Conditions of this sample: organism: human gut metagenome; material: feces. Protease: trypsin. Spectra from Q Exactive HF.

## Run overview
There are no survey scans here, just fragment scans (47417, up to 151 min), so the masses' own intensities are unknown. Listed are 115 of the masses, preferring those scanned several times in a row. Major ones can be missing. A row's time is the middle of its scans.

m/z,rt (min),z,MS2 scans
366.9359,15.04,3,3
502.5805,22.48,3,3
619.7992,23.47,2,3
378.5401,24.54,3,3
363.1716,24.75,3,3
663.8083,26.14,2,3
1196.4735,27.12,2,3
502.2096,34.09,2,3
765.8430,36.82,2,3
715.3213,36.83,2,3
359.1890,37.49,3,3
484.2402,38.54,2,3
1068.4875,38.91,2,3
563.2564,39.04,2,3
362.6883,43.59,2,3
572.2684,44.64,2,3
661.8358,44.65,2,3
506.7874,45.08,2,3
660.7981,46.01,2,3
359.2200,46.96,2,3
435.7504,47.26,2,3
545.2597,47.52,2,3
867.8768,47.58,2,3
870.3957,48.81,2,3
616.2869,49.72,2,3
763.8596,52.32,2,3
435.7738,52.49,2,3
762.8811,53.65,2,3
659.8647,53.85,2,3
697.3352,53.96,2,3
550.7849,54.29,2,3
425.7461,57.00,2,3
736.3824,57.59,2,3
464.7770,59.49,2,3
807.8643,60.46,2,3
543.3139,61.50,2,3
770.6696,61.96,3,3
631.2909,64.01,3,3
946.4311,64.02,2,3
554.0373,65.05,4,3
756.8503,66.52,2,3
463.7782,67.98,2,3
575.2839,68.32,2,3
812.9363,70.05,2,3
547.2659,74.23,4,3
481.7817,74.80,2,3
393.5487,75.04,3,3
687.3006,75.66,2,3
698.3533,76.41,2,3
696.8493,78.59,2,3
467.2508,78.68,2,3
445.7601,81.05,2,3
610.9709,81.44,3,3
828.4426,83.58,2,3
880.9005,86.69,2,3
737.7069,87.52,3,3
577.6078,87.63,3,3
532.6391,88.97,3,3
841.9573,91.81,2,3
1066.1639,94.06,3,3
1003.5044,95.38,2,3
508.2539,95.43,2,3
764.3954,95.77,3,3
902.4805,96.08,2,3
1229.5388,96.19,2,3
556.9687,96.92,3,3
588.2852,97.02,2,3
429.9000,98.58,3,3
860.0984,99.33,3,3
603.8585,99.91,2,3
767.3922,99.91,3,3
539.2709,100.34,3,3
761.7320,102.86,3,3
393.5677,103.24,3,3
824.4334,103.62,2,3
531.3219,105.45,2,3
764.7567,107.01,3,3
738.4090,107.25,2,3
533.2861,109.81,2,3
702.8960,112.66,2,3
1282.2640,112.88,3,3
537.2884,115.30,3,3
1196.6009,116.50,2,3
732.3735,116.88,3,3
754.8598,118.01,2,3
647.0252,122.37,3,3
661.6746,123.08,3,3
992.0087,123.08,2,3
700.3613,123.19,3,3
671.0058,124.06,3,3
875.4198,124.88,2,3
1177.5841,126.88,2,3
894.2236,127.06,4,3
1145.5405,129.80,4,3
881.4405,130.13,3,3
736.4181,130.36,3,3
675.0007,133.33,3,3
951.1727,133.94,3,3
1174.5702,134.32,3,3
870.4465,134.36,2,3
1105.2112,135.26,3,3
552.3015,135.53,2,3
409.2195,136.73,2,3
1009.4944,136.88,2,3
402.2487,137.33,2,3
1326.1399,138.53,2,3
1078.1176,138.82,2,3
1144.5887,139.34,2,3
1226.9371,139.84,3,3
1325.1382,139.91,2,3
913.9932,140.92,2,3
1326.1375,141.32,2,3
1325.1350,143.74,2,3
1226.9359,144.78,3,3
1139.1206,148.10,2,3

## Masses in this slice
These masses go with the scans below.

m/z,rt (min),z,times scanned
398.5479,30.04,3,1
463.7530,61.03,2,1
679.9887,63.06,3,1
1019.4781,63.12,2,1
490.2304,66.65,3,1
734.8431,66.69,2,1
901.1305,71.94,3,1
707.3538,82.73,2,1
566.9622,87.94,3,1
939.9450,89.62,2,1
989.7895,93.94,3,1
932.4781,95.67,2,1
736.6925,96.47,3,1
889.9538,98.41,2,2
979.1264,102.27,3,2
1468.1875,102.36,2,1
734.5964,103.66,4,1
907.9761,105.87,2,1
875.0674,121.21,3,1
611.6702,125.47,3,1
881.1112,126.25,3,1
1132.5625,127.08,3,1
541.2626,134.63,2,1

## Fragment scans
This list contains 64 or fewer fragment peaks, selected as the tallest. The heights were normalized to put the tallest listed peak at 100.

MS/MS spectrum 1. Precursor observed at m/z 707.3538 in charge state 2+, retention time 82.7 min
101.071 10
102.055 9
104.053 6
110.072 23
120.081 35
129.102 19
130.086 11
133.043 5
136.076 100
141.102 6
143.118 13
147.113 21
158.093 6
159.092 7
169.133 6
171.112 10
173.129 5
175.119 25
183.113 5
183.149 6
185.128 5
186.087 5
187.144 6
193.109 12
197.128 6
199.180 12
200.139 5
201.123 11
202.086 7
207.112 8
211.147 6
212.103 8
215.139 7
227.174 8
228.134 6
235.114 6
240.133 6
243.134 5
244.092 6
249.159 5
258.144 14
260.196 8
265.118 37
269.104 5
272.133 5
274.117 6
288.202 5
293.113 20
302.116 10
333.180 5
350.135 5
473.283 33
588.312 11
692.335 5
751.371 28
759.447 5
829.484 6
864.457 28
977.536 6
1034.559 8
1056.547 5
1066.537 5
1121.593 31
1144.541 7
Top hit: YESGLLYDAINR
Assignment confidence: 0.99
Ions assigned:
102.055	imm(E)
136.076	imm(Y)
143.118	internal GL-CO
158.093	y1-NH3+
171.112	internal GL
175.119	y1+
185.128	internal AI
199.180	internal LL-CO
200.139	internal IN-CO
227.174	internal LL
228.134	internal IN
240.133	internal SGL-H2O
258.144	internal SGL
265.118	a2+
272.133	y2-NH3+
293.113	b2+
350.135	internal YDA
473.283	y4+
588.312	y5+
751.371	y6+
864.457	y7+
977.536	y8+
1034.559	y9+
1121.593	y10+

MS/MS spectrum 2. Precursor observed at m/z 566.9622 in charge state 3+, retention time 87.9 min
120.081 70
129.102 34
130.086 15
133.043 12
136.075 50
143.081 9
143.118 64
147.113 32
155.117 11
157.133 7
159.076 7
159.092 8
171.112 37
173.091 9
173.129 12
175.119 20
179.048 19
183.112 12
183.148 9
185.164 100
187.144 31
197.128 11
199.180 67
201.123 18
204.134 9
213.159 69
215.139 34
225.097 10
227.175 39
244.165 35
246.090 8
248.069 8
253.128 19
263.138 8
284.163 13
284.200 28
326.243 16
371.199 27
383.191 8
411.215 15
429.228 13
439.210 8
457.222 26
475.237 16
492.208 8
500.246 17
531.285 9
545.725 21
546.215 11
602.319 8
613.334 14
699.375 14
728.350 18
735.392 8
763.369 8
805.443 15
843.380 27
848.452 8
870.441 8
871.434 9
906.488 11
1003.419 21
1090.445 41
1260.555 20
Top hit: VLLLGLSC[Carbamidomethyl]DDLESHK
Assignment confidence: 0.99
Ions assigned:
129.102	y1-H2O+
130.086	y1-NH3+
133.043	imm(C(cam))
147.113	y1+
185.164	a2+
213.159	b2+
326.243	b3+
371.199	y3+
500.246	y4+
545.725	y9++
613.334	y5+
728.350	y6+
843.380	y7+
1003.419	y8+
1090.445	y9+
1260.555	y11+

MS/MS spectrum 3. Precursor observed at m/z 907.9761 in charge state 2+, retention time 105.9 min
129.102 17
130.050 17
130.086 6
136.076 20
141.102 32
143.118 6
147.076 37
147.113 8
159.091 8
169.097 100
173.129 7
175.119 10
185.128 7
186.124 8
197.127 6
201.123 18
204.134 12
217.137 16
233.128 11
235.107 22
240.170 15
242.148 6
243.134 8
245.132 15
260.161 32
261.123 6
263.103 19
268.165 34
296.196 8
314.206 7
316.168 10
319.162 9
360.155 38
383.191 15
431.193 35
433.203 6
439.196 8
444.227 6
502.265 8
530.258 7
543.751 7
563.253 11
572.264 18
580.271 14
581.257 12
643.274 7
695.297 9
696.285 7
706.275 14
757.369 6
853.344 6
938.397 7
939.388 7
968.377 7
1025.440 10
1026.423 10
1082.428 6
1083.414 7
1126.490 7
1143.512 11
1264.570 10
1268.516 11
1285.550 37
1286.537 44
Top hit: MLAQANQSNQGVLSLLQ
Assignment confidence: 0.90
Ions assigned:
130.050	y1-NH3+
147.076	y1+
217.137	a2+
242.148	y2-H2O+
243.134	y2-NH3+
245.132	b2+
260.161	y2+
316.168	b3+
444.227	b4+
757.369	b7+
1126.490	b11-NH3+
1143.512	b11+

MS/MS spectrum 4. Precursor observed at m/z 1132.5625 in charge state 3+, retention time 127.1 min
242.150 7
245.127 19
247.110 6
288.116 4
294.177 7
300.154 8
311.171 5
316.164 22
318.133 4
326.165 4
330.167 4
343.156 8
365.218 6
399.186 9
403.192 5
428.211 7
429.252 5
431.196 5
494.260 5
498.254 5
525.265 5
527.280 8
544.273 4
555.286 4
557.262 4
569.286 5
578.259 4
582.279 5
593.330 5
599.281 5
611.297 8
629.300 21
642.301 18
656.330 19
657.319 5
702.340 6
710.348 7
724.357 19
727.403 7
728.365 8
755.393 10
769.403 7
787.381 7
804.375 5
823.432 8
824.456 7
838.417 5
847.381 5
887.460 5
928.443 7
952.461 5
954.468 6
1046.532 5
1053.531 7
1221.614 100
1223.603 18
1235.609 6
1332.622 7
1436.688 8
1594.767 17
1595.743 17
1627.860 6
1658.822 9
Top hit: AVEAGVDIIDTAMSPFALGTSQPATEVMVEAFK
Assignment confidence: 0.90
Ions assigned:
242.150	internal ALG
245.127	internal PF
288.116	internal DTA
294.177	y2+
300.154	b3+
316.164	internal PFA
330.167	internal IDT
365.218	y3+
399.186	internal PATE
428.211	b5+
431.196	internal MVEA
494.260	y4+
498.254	internal PATEV
527.280	b6+
593.330	y5+
642.301	b7+
710.348	y13-NH3++
724.357	y6+
755.393	b8+
823.432	y7+
954.468	y18-H2O++
1046.532	y20-H2O++
1053.531	y9+
1221.614	y11+
1436.688	y13+
1594.767	y15+

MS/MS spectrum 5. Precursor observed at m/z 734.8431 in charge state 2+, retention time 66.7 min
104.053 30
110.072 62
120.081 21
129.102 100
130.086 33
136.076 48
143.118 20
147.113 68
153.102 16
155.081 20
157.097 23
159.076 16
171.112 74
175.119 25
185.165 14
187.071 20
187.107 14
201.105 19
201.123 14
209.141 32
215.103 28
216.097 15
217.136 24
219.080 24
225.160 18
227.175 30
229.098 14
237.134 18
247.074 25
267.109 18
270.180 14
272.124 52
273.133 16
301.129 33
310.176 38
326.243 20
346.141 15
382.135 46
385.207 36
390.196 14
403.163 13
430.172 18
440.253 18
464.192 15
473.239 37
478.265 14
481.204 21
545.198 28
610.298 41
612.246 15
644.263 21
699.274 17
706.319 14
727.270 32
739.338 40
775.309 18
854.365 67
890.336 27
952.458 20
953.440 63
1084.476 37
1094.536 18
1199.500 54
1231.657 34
Top hit: LGVDMVDEHYYK
Assignment confidence: 0.99
Ions assigned:
104.053	imm(M)
110.072	imm(H)
129.102	y1-H2O+
130.086	y1-NH3+
136.076	imm(Y)
143.118	a2+
147.113	y1+
153.102	b2-H2O+
157.097	internal GV
171.112	b2+
187.107	internal VD-CO
215.103	internal VD
219.080	internal DM-CO
247.074	internal DM
267.109	internal EH
270.180	b3+
272.124	internal GVD
273.133	internal HY-CO
301.129	internal HY
310.176	y2+
346.141	internal VDM
382.135	internal DEH
385.207	b4+
403.163	internal GVDM
430.172	internal EHY
464.192	internal HYY
473.239	y3+
481.204	internal VDEH
545.198	internal DEHY
610.298	y4+
739.338	y5+
854.365	y6+
953.440	y7+
1084.476	y8+
1199.500	y9+

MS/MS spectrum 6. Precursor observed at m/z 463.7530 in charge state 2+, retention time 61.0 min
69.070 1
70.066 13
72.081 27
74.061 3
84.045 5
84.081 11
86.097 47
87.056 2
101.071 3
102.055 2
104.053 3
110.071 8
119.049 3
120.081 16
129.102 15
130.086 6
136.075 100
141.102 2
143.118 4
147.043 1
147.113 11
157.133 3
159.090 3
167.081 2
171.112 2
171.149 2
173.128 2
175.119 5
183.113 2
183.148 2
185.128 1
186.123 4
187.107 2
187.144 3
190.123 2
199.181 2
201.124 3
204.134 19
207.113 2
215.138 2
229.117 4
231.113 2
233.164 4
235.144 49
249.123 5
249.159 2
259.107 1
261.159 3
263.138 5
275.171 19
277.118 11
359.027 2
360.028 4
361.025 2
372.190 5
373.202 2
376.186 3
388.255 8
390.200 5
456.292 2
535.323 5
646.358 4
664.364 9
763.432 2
Top hit: YVEFLAGK
Assignment confidence: 0.99
Ions assigned:
72.081	imm(V)
84.045	imm(E-H2O)
84.081	imm(K-NH3)
86.097	imm(L/I)
102.055	imm(E)
120.081	imm(F)
129.102	y1-H2O+
130.086	y1-NH3+
136.075	imm(Y)
147.113	y1+
157.133	internal LA-CO
185.128	internal LA
186.123	y2-H2O+
187.107	y2-NH3+
201.124	internal VE-CO
204.134	y2+
229.117	internal VE
233.164	internal FL-CO
235.144	a2+
249.123	internal EF-CO
259.107	internal EF-H2O
261.159	internal FL
263.138	b2+
275.171	y3+
277.118	internal EF
372.190	internal EFL-H2O
376.186	internal VEF
388.255	y4+
390.200	internal EFL
535.323	y5+
646.358	y6-H2O+
664.364	y6+
763.432	y7+

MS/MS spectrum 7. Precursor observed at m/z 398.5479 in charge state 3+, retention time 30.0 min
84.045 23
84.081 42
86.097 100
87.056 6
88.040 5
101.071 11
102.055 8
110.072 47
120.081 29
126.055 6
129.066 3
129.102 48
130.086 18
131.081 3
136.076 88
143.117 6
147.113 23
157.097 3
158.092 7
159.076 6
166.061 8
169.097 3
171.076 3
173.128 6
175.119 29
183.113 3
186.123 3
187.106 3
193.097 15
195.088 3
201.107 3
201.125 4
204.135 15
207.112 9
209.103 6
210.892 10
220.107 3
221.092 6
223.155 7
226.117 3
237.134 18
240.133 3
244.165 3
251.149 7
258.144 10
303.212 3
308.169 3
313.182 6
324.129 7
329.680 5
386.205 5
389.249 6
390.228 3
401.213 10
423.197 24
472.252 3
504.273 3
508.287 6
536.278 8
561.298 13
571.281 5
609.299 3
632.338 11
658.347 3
Top hit: VHADIPSAQQK
Assignment confidence: 0.99
Ions assigned:
84.045	imm(Q-NH3)
84.081	imm(K-NH3)
86.097	imm(L/I)
88.040	imm(D)
101.071	imm(Q)
110.072	imm(H)
129.102	y1-H2O+
130.086	y1-NH3+
147.113	y1+
237.134	b2+
258.144	y2-NH3+
308.169	b3+
324.129	internal HAD
329.680	y6++
386.205	y3-NH3+
423.197	b4+
508.287	a5+
536.278	b5+
561.298	y5+
658.347	y6+

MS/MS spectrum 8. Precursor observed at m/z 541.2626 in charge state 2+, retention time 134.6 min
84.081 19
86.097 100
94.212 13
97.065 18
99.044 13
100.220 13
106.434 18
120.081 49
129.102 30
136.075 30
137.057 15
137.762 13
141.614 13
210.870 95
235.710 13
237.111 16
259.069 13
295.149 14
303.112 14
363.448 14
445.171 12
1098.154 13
Top hit: not identified

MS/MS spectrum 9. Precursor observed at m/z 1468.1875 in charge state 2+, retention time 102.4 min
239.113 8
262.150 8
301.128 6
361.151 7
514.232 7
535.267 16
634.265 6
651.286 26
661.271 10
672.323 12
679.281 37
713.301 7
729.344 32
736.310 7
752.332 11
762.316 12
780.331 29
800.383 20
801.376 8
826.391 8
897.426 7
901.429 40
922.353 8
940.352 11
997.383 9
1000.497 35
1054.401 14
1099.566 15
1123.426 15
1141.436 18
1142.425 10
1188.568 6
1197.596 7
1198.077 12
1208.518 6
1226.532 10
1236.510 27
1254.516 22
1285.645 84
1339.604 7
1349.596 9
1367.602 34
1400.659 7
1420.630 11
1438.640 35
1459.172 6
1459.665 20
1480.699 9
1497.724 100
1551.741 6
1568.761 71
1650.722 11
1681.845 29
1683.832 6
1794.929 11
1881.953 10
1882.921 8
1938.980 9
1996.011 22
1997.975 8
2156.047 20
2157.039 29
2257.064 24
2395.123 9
Top hit: SGSFYHTC[Carbamidomethyl]GGSLIAPDWVVTAGHC[Carbamidomethyl]ISR
Assignment confidence: 0.99
Ions assigned:
239.113	internal HT
262.150	y2+
301.128	internal YH
361.151	b4-H2O+
535.267	y4+
651.286	a6+
661.271	b6-H2O+
672.323	y5+
679.281	b6+
729.344	y6+
752.332	a7+
762.316	b7-H2O+
780.331	b7+
800.383	y7+
901.429	y8+
922.353	b8-H2O+
940.352	b8+
997.383	b9+
1000.497	y9+
1054.401	b10+
1099.566	y10+
1123.426	b11-H2O+
1141.436	b11+
1188.568	y22-H2O++
1226.532	a12+
1236.510	b12-H2O+
1254.516	b12+
1285.645	y11+
1339.604	a13+
1349.596	b13-H2O+
1367.602	b13+
1400.659	y12+
1420.630	b14-H2O+
1438.640	b14+
1459.172	prec-H2O++
1459.665	prec-NH3++
1480.699	y13-NH3+
1497.724	y13+
1551.741	y14-NH3+
1568.761	y14+
1650.722	b16+
1681.845	y15+
1794.929	y16+
1881.953	y17+
1938.980	y18+
1996.011	y19+
2156.047	y20+
2157.039	y20+ isotope
2257.064	y21+

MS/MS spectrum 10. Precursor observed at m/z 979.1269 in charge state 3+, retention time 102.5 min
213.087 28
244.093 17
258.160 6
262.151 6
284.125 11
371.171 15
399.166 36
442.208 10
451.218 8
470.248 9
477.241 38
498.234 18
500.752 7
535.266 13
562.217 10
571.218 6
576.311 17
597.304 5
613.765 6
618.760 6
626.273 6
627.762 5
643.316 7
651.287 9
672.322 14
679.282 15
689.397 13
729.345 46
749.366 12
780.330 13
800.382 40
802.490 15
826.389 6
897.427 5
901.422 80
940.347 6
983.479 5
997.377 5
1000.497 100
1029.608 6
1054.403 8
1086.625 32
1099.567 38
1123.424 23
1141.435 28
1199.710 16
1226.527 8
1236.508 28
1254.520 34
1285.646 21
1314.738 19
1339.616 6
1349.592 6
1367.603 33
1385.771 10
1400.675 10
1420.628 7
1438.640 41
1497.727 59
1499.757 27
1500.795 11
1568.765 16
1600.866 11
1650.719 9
Same neutral mass as scan 9, in a different charge state and at about the same time. Recurring here: scan 9's y7+, y8+, y9+, y10+, y11+, y12+, y13+ and y14+.
Top hit: SGSFYHTC[Carbamidomethyl]GGSLIAPDWVVTAGHC[Carbamidomethyl]ISR
Assignment confidence: 0.99
Ions assigned:
213.087	internal PD
262.151	y2+
284.125	internal APD
399.166	internal PDW
442.208	y8-H2O++
451.218	y8++
498.234	internal PDWV
500.752	y9++
535.266	y4+
562.217	b11-H2O++
571.218	b11++
597.304	internal PDWVV
618.760	b12-H2O++
627.762	b12++
651.287	a6+
672.322	y5+
679.282	b6+
729.345	y6+
749.366	y13++
780.330	b7+
800.382	y7+
901.422	y8+
983.479	y9-NH3+
997.377	b9+
1000.497	y9+
1054.403	b10+
1099.567	y10+
1123.424	b11-H2O+
1141.435	b11+
1226.527	a12+
1236.508	b12-H2O+
1254.520	b12+
1285.646	y11+
1339.616	a13+
1349.592	b13-H2O+
1367.603	b13+
1400.675	y12+
1420.628	b14-H2O+
1438.640	b14+
1497.727	y13+
1568.765	y14+
1650.719	b16+

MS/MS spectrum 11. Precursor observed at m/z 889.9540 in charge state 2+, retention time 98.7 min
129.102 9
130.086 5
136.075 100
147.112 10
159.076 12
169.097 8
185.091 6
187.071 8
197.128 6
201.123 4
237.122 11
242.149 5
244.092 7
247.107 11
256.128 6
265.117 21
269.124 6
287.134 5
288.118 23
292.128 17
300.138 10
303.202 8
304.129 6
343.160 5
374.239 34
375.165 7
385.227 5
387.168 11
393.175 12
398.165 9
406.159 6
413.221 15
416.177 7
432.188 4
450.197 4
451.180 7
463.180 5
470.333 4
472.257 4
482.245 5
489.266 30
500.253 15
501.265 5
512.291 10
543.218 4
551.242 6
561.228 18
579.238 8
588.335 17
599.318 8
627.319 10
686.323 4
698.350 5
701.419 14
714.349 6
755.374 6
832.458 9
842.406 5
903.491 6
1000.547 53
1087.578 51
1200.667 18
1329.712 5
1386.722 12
Top hit: GAYTGEISPAMLVDAGVK
Assignment confidence: 0.99
Ions assigned:
129.102	y1-H2O+
130.086	y1-NH3+
136.075	imm(Y)
147.112	y1+
159.076	internal TG
169.097	internal PA
185.091	internal SP
187.071	internal GE
201.123	internal IS
237.122	internal YT-CO
244.092	internal DAG
247.107	internal YT-H2O
256.128	internal SPA
265.117	internal YT
288.118	internal TGE
292.128	b3+
300.138	internal PAM
303.202	y3+
343.160	internal VDAG
374.239	y4+
375.165	b4-H2O+
387.168	internal SPAM
393.175	b4+
413.221	internal PAML
432.188	b5-H2O+
450.197	b5+
451.180	internal YTGE
489.266	y5+
512.291	internal PAMLV
551.242	a6+
561.228	b6-H2O+
579.238	b6+
588.335	y6+
627.319	internal PAMLVD
701.419	y7+
832.458	y8+
903.491	y9+
1000.547	y10+
1087.578	y11+
1200.667	y12+
1329.712	y13+
1386.722	y14+

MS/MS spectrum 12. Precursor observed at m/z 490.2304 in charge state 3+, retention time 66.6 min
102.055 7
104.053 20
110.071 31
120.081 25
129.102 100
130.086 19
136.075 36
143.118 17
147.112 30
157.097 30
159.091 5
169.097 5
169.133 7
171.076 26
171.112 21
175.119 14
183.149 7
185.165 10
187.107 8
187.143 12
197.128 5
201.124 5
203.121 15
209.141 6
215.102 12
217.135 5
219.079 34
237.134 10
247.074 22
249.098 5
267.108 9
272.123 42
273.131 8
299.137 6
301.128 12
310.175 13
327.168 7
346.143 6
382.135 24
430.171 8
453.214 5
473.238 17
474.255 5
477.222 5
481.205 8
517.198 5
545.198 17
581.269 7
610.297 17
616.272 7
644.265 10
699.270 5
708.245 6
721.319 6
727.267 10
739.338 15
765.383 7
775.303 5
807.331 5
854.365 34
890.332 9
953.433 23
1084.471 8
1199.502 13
Same neutral mass as scan 5, in a different charge state and at about the same time. Shared peaks include that scan's y2+, y3+, y4+, y5+, y6+, y7+, y8+ and y9+.
Top hit: LGVDMVDEHYYK
Assignment confidence: 0.99
Ions assigned:
102.055	imm(E)
104.053	imm(M)
110.071	imm(H)
129.102	y1-H2O+
130.086	y1-NH3+
136.075	imm(Y)
143.118	a2+
147.112	y1+
171.112	b2+
272.123	internal GVD
310.175	y2+
346.143	internal VDM
382.135	internal DEH
430.171	internal EHY
473.238	y3+
477.222	y7++
481.205	internal VDEH
545.198	internal DEHY
610.297	y4+
739.338	y5+
854.365	y6+
953.433	y7+
1084.471	y8+
1199.502	y9+

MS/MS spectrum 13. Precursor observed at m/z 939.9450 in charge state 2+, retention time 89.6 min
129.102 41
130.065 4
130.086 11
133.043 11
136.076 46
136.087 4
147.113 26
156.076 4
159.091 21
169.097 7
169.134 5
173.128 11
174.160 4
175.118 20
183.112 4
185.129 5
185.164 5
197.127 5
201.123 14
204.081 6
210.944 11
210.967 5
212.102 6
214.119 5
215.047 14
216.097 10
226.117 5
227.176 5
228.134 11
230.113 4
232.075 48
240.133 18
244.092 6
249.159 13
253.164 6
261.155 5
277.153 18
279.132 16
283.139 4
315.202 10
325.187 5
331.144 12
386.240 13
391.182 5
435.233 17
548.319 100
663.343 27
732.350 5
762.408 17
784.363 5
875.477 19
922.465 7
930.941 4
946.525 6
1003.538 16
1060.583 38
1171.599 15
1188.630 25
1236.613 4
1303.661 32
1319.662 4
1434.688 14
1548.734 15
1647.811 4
Top hit: AC[Carbamidomethyl]VNMDQGGAIVDLRPY
Assignment confidence: 0.99
Ions assigned:
133.043	imm(C(cam))
136.076	imm(Y)
185.129	internal AI
204.081	a2+
214.119	internal VN
216.097	internal DQ-CO
232.075	b2+
244.092	internal DQ
279.132	y2+
331.144	b3+
435.233	y3+
548.319	y4+
663.343	y5+
762.408	y6+
930.941	prec-H2O++
946.525	y8+
1003.538	y9+
1060.583	y10+
1171.599	y11-NH3+
1188.630	y11+
1303.661	y12+
1434.688	y13+
1548.734	y14+
1647.811	y15+

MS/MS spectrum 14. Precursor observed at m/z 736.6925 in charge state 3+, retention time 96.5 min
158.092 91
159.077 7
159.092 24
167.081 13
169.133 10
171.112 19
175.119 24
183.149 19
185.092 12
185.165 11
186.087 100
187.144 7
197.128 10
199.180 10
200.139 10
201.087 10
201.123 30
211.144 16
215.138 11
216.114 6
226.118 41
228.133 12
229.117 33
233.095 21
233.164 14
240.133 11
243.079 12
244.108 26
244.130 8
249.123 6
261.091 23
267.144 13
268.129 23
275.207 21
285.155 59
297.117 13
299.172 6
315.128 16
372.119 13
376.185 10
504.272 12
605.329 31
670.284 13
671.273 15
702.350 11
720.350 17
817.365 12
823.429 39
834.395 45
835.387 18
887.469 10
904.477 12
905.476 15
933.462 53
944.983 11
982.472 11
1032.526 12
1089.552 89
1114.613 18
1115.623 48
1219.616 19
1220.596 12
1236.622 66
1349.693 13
Top hit: NAVEMEANLFGVVNDTNDKK
Assignment confidence: 0.99
Ions assigned:
158.092	a2+
171.112	internal AV
186.087	b2+
200.139	internal NL-CO
201.087	internal EA
201.123	internal VE-CO
228.133	internal NL
229.117	internal VE
233.095	internal EM-CO
243.079	internal EM-H2O
244.130	y4-NH3++
261.091	internal EM
267.144	b3-H2O+
268.129	b3-NH3+
275.207	y2+
285.155	b3+
297.117	internal EAN-H2O
299.172	internal ANL
315.128	internal EAN
504.272	y4+
605.329	y5+
720.350	y6+
817.365	y7-NH3+
834.395	y7+
933.462	y8+
1032.526	y9+
1089.552	y10+
1236.622	y11+
1349.693	y12+

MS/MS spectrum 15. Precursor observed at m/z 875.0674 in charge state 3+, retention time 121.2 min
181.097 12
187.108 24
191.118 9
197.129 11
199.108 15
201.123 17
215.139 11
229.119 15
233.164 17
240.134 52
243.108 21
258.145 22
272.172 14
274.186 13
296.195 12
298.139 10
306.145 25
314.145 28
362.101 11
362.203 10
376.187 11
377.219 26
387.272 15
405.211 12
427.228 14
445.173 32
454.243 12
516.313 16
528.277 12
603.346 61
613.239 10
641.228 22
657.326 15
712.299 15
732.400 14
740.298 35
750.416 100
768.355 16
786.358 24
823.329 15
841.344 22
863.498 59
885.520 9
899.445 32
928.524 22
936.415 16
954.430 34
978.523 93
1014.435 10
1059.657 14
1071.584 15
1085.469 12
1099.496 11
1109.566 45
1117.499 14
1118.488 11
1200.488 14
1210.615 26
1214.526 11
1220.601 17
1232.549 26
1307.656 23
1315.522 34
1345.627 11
Top hit: WDSDHVTIMDDPTMDLFSEIVR selected as M+1
Assignment confidence: 0.99
Ions assigned:
181.097	internal PT-H2O
197.129	internal TI-H2O
199.108	internal PT
201.123	internal VT
215.139	internal TI
229.119	internal DL
274.186	y2+
362.101	internal MDD
376.187	internal DLF
387.272	y3+
445.173	internal DPTM
516.313	y4+
603.346	y5+
613.239	a5+
641.228	b5+
712.299	a6+
732.400	y6-H2O+
740.298	b6+
750.416	y6+
823.329	b7-H2O+
841.344	b7+
863.498	y7+
936.415	b8-H2O+
954.430	b8+
978.523	y8+
1085.469	b9+
1109.566	y9+
1200.488	b10+
1210.615	y10+
1307.656	y11+
1315.522	b11+

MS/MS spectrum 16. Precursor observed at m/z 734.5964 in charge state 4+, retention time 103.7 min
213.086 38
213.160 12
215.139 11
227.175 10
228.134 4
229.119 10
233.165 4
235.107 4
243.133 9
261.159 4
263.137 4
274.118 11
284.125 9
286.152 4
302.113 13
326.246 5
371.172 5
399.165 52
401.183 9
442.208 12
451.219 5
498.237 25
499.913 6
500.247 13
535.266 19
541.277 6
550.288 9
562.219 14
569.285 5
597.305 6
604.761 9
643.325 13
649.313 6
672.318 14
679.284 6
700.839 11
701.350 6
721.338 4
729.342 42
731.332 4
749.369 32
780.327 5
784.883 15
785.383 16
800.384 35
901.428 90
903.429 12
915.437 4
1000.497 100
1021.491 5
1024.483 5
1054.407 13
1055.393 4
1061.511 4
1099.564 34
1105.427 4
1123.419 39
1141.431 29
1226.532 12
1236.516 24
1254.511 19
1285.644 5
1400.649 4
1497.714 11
The same neutral mass as scan 10, in a different charge state. Recurring here: scan 10's y8+, y8++, y9+, y10+, y11+, y12+, y13+ and y13++.
Top hit: SGSFYHTC[Carbamidomethyl]GGSLIAPDWVVTAGHC[Carbamidomethyl]ISR
Assignment confidence: 0.99
Ions assigned:
213.086	internal PD
227.175	internal LI
235.107	internal SF
274.118	internal DW-CO
284.125	internal APD
286.152	internal WV
302.113	internal DW
399.165	internal PDW
401.183	internal DWV
442.208	y8-H2O++
451.219	y8++
498.237	internal PDWV
499.913	y13+++
500.247	internal DWVV
535.266	y4+
541.277	y10-H2O++
550.288	y10++
562.219	b11-H2O++
597.305	internal PDWVV
643.325	y11++
672.318	y5+
679.284	b6+
700.839	y12++
729.342	y6+
749.369	y13++
780.327	b7+
784.883	y14++
785.383	y14++ isotope
800.384	y7+
901.428	y8+
1000.497	y9+
1054.407	b10+
1099.564	y10+
1123.419	b11-H2O+
1141.431	b11+
1236.516	b12-H2O+
1254.511	b12+
1285.644	y11+
1400.649	y12+
1497.714	y13+

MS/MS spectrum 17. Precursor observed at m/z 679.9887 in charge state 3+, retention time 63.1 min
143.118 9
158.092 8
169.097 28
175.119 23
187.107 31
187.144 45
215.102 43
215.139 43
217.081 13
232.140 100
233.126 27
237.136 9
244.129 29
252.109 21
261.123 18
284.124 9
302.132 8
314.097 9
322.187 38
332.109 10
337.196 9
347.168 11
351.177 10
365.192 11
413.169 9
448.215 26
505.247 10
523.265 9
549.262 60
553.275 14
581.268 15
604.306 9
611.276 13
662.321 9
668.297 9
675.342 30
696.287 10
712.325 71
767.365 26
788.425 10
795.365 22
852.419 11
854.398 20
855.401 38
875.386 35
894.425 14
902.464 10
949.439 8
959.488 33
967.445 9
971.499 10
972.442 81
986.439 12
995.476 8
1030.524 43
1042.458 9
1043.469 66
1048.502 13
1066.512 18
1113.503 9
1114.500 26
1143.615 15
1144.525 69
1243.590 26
Top hit: VDSELGGHVTAPYYTTDGR
Assignment confidence: 0.99
Ions assigned:
158.092	y1-NH3+
169.097	internal AP
175.119	y1+
187.107	a2+
215.102	b2+
217.081	internal SE
232.140	y2+
233.126	internal PY-CO
237.136	internal HV
252.109	internal GGH
261.123	internal PY
284.124	b3-H2O+
302.132	b3+
314.097	internal DSE-H2O
332.109	internal DSE
347.168	y3+
351.177	internal GGHV
365.192	internal LGGH
413.169	b4-H2O+
448.215	y4+
549.262	y5+
712.325	y6+
767.365	a8+
795.365	b8+
875.386	y7+
894.425	b9+
972.442	y8+
995.476	b10+
1043.469	y9+
1048.502	b11-H2O+
1066.512	b11+
1144.525	y10+
1243.590	y11+

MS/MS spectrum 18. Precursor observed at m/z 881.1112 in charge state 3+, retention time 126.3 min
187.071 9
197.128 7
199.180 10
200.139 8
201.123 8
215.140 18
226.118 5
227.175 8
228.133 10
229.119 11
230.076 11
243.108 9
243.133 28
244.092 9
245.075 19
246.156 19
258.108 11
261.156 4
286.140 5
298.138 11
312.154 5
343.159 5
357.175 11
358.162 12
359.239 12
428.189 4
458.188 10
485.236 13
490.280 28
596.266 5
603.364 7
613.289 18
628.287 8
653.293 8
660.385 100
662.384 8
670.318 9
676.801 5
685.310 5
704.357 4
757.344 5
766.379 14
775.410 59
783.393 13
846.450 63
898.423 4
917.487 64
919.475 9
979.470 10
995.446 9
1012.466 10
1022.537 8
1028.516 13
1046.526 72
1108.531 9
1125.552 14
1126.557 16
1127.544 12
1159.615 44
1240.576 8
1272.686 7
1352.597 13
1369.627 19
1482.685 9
Top hit: IENQQGIDNLDEIIEAADGIMIAR
Assignment confidence: 0.99
Ions assigned:
187.071	internal AD
199.180	internal II-CO
200.139	internal NL-CO
201.123	internal ID-CO
215.140	a2+
227.175	internal II
228.133	internal NL
229.119	internal ID
230.076	internal DN
243.108	internal NQ
243.133	b2+
244.092	internal EN
245.075	internal DE
246.156	y2+
258.108	internal AAD
286.140	internal GID
343.159	internal IDN
357.175	b3+
358.162	internal LDE
359.239	y3+
428.189	internal NQQG
458.188	internal DNLD
485.236	b4+
490.280	y4+
596.266	b5-NH3+
603.364	y5+
613.289	b5+
653.293	b6-NH3+
660.385	y6+
670.318	b6+
766.379	b7-NH3+
775.410	y7+
783.393	b7+
846.450	y8+
898.423	b8+
917.487	y9+
995.446	b9-NH3+
1012.466	b9+
1028.516	y10-H2O+
1046.526	y10+
1108.531	b10-NH3+
1125.552	b10+
1126.557	b10+ isotope
1159.615	y11+
1240.576	b11+
1272.686	y12+
1352.597	b12-NH3+
1369.627	b12+
1482.685	b13+

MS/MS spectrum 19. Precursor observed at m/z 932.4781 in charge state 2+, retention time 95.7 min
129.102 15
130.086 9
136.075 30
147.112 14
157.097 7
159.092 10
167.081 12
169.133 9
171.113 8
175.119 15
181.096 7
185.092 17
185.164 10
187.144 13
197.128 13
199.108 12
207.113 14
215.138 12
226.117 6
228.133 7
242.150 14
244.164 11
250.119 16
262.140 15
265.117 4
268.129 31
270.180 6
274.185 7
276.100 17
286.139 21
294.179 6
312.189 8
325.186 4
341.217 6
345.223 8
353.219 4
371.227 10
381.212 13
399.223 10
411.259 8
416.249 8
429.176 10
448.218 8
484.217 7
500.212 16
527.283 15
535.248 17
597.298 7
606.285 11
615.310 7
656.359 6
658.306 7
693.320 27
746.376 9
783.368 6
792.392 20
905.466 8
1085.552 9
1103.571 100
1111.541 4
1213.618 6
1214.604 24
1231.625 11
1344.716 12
Top hit: FSPSTLQPTIVSASWDK
Assignment confidence: 0.99
Ions assigned:
129.102	y1-H2O+
130.086	y1-NH3+
147.112	y1+
159.092	imm(W)
207.113	a2+
262.140	y2+
268.129	internal PST-H2O
286.139	internal PST
294.179	internal PTI-H2O
312.189	internal PTI
371.227	internal IVSA
399.223	internal PSTL
411.259	internal PTIV
448.218	y3+
527.283	internal PSTLQ
535.248	y4+
606.285	y5+
615.310	b6-H2O+
693.320	y6+
792.392	y7+
905.466	y8+
1085.552	y10-H2O+
1103.571	y10+
1213.618	y11-H2O+
1214.604	y11-NH3+
1231.625	y11+
1344.716	y12+

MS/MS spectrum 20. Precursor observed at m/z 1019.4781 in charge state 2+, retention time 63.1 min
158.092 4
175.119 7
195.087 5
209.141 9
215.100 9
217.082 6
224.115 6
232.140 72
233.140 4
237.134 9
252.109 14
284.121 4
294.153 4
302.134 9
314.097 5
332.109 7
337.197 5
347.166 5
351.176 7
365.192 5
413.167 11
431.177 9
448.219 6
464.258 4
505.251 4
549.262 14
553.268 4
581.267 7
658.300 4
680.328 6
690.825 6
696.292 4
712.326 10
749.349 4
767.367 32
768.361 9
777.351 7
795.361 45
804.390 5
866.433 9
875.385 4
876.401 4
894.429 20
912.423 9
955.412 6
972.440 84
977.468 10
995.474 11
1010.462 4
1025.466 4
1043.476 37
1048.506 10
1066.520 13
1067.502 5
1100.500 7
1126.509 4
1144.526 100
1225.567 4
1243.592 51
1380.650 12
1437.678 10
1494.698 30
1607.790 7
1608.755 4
Same neutral mass as scan 17, at another charge and at about the same time. Shared peaks include that scan's y4+, y5+, y6+, y7+, y8+, y9+, y10+ and y11+.
Top hit: VDSELGGHVTAPYYTTDGR
Assignment confidence: 0.99
Ions assigned:
158.092	y1-NH3+
175.119	y1+
195.087	internal GH
209.141	internal HV-CO
215.100	b2+
217.082	internal SE
232.140	y2+
237.134	internal HV
252.109	internal GGH
284.121	b3-H2O+
294.153	internal GHV
302.134	b3+
314.097	internal DSE-H2O
332.109	internal DSE
347.166	y3+
351.176	internal GGHV
365.192	internal LGGH
413.167	b4-H2O+
431.177	b4+
448.219	y4+
549.262	y5+
658.300	b7+
690.825	y12++
712.326	y6+
767.367	a8+
777.351	b8-H2O+
795.361	b8+
804.390	y15++
866.433	a9+
875.385	y7+
894.429	b9+
912.423	y17++
955.412	y8-NH3+
972.440	y8+
977.468	b10-H2O+
995.474	b10+
1010.462	prec-H2O++
1025.466	y9-H2O+
1043.476	y9+
1048.506	b11-H2O+
1066.520	b11+
1126.509	y10-H2O+
1144.526	y10+
1225.567	y11-H2O+
1243.592	y11+
1380.650	y12+
1437.678	y13+
1494.698	y14+
1607.790	y15+

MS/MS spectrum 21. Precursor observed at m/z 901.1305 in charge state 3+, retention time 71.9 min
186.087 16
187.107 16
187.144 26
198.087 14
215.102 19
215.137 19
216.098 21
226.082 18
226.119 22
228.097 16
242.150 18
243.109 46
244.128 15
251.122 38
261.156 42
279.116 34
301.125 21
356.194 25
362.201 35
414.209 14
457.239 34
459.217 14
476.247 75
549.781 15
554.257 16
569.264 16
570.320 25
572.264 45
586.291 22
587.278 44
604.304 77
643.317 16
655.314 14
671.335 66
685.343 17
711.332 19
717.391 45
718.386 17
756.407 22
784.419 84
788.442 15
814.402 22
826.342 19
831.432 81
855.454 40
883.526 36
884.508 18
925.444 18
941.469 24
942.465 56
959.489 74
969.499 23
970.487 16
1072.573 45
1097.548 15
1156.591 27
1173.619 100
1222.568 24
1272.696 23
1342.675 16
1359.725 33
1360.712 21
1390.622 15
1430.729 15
Top hit: VDNKDVIANQSSASVTLQNIQNTNK
Assignment confidence: 0.99
Ions assigned:
186.087	internal AN
187.107	a2+
187.144	internal TL-CO
198.087	internal QS-H2O
215.102	b2+
215.137	internal TL
216.098	internal QS
242.150	internal LQ
243.109	internal NQ
244.128	y2-NH3+
261.156	y2+
356.194	internal LQN
362.201	y3+
457.239	b4+
459.217	y4-NH3+
476.247	y4+
554.257	b5-H2O+
572.264	b5+
586.291	y5-H2O+
587.278	y5-NH3+
604.304	y5+
671.335	b6+
717.391	y6+
784.419	b7+
814.402	y7-NH3+
831.432	y7+
855.454	b8+
941.469	y8-H2O+
942.465	y8-NH3+
959.489	y8+
969.499	b9+
1072.573	y9+
1097.548	b10+
1156.591	y10-NH3+
1173.619	y10+
1272.696	y11+
1342.675	b13+
1359.725	y12+

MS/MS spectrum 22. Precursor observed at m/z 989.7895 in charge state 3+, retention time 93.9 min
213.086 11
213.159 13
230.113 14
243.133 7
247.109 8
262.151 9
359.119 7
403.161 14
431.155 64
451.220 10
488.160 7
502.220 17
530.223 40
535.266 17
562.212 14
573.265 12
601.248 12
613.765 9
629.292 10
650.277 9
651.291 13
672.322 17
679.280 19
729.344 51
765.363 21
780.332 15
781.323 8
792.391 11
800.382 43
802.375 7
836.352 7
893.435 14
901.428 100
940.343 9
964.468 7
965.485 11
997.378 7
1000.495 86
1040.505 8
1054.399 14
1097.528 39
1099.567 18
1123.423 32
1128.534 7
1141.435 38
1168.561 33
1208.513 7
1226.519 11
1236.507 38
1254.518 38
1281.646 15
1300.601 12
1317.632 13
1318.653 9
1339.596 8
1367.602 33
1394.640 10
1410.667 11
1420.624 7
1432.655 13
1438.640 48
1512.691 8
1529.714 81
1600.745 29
Compared with scan 9, the neutral mass is about 31.99 Da heavier. Shared peaks include that scan's y2+, y4+, y5+, y6+, y7+, y8+, y9+ and y10+. Moved by the same mass: that scan's y11+ to 1317.632, y12+ to 1432.655, y13+ to 1529.714, y14+ to 1600.745.
Top hit: SGSFYHTC[Carbamidomethyl]GGSLIAPDW[Dioxidation]VVTAGHC[Carbamidomethyl]ISR
Assignment confidence: 0.90
Ions assigned:
213.086	internal PD
230.113	internal TAG
262.151	y2+
431.155	internal PDW[Dioxidation]
451.220	y8++
530.223	internal PDW[Dioxidation]V
535.266	y4+
562.212	b11-H2O++
629.292	internal PDW[Dioxidation]VV
651.291	a6+
672.322	y5+
679.280	b6+
729.344	y6+
765.363	y13++
780.332	b7+
800.382	y7+
901.428	y8+
997.378	b9+
1000.495	y9+
1054.399	b10+
1099.567	y10+
1123.423	b11-H2O+
1141.435	b11+
1226.519	a12+
1236.507	b12-H2O+
1254.518	b12+
1300.601	y11-NH3+
1317.632	y11+
1367.602	b13+
1420.624	b14-H2O+
1432.655	y12+
1438.640	b14+
1512.691	y13-NH3+
1529.714	y13+
1600.745	y14+

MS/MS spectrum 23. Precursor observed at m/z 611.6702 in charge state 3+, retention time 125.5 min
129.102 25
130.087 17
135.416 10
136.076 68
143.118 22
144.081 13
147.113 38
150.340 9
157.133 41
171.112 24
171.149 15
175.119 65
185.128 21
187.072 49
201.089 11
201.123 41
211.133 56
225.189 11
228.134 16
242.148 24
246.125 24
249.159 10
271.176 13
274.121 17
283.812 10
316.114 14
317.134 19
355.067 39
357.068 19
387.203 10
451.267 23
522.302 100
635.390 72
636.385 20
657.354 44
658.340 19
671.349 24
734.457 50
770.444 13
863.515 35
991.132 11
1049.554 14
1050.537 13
Top hit: C[Carbamidomethyl]LLGGLGLGEEVIAYLR
Assignment confidence: 0.99
Ions assigned:
136.076	imm(Y)
143.118	internal LG-CO
157.133	internal IA-CO
171.112	internal LG
175.119	y1+
185.128	internal IA
187.072	internal GE
228.134	internal LGG
246.125	a2+
271.176	y2-NH3+
274.121	b2+
316.114	internal GEE
387.203	b3+
451.267	y3+
522.302	y4+
635.390	y5+
671.349	b7+
734.457	y6+
863.515	y7+
1049.554	y9+

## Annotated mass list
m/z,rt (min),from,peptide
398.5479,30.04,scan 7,VHADIPSAQQK
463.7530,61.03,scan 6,YVEFLAGK
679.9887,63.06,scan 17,VDSELGGHVTAPYYTTDGR
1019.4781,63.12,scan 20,VDSELGGHVTAPYYTTDGR
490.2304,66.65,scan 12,LGVDMVDEHYYK
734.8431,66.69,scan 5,LGVDMVDEHYYK
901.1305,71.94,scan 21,VDNKDVIANQSSASVTLQNIQNTNK
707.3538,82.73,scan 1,YESGLLYDAINR
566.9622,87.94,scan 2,VLLLGLSC[Carbamidomethyl]DDLESHK
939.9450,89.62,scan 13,AC[Carbamidomethyl]VNMDQGGAIVDLRPY
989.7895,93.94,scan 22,SGSFYHTC[Carbamidomethyl]GGSLIAPDW[Dioxidation]VVTAGHC[Carbamidomethyl]ISR
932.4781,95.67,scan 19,FSPSTLQPTIVSASWDK
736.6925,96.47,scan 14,NAVEMEANLFGVVNDTNDKK
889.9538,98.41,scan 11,GAYTGEISPAMLVDAGVK
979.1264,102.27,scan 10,SGSFYHTC[Carbamidomethyl]GGSLIAPDWVVTAGHC[Carbamidomethyl]ISR
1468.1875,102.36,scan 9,SGSFYHTC[Carbamidomethyl]GGSLIAPDWVVTAGHC[Carbamidomethyl]ISR
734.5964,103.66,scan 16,SGSFYHTC[Carbamidomethyl]GGSLIAPDWVVTAGHC[Carbamidomethyl]ISR
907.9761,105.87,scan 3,MLAQANQSNQGVLSLLQ
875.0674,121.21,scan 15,WDSDHVTIMDDPTMDLFSEIVR selected as M+1
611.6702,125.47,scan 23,C[Carbamidomethyl]LLGGLGLGEEVIAYLR
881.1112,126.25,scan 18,IENQQGIDNLDEIIEAADGIMIAR
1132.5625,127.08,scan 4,AVEAGVDIIDTAMSPFALGTSQPATEVMVEAFK
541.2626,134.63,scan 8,no label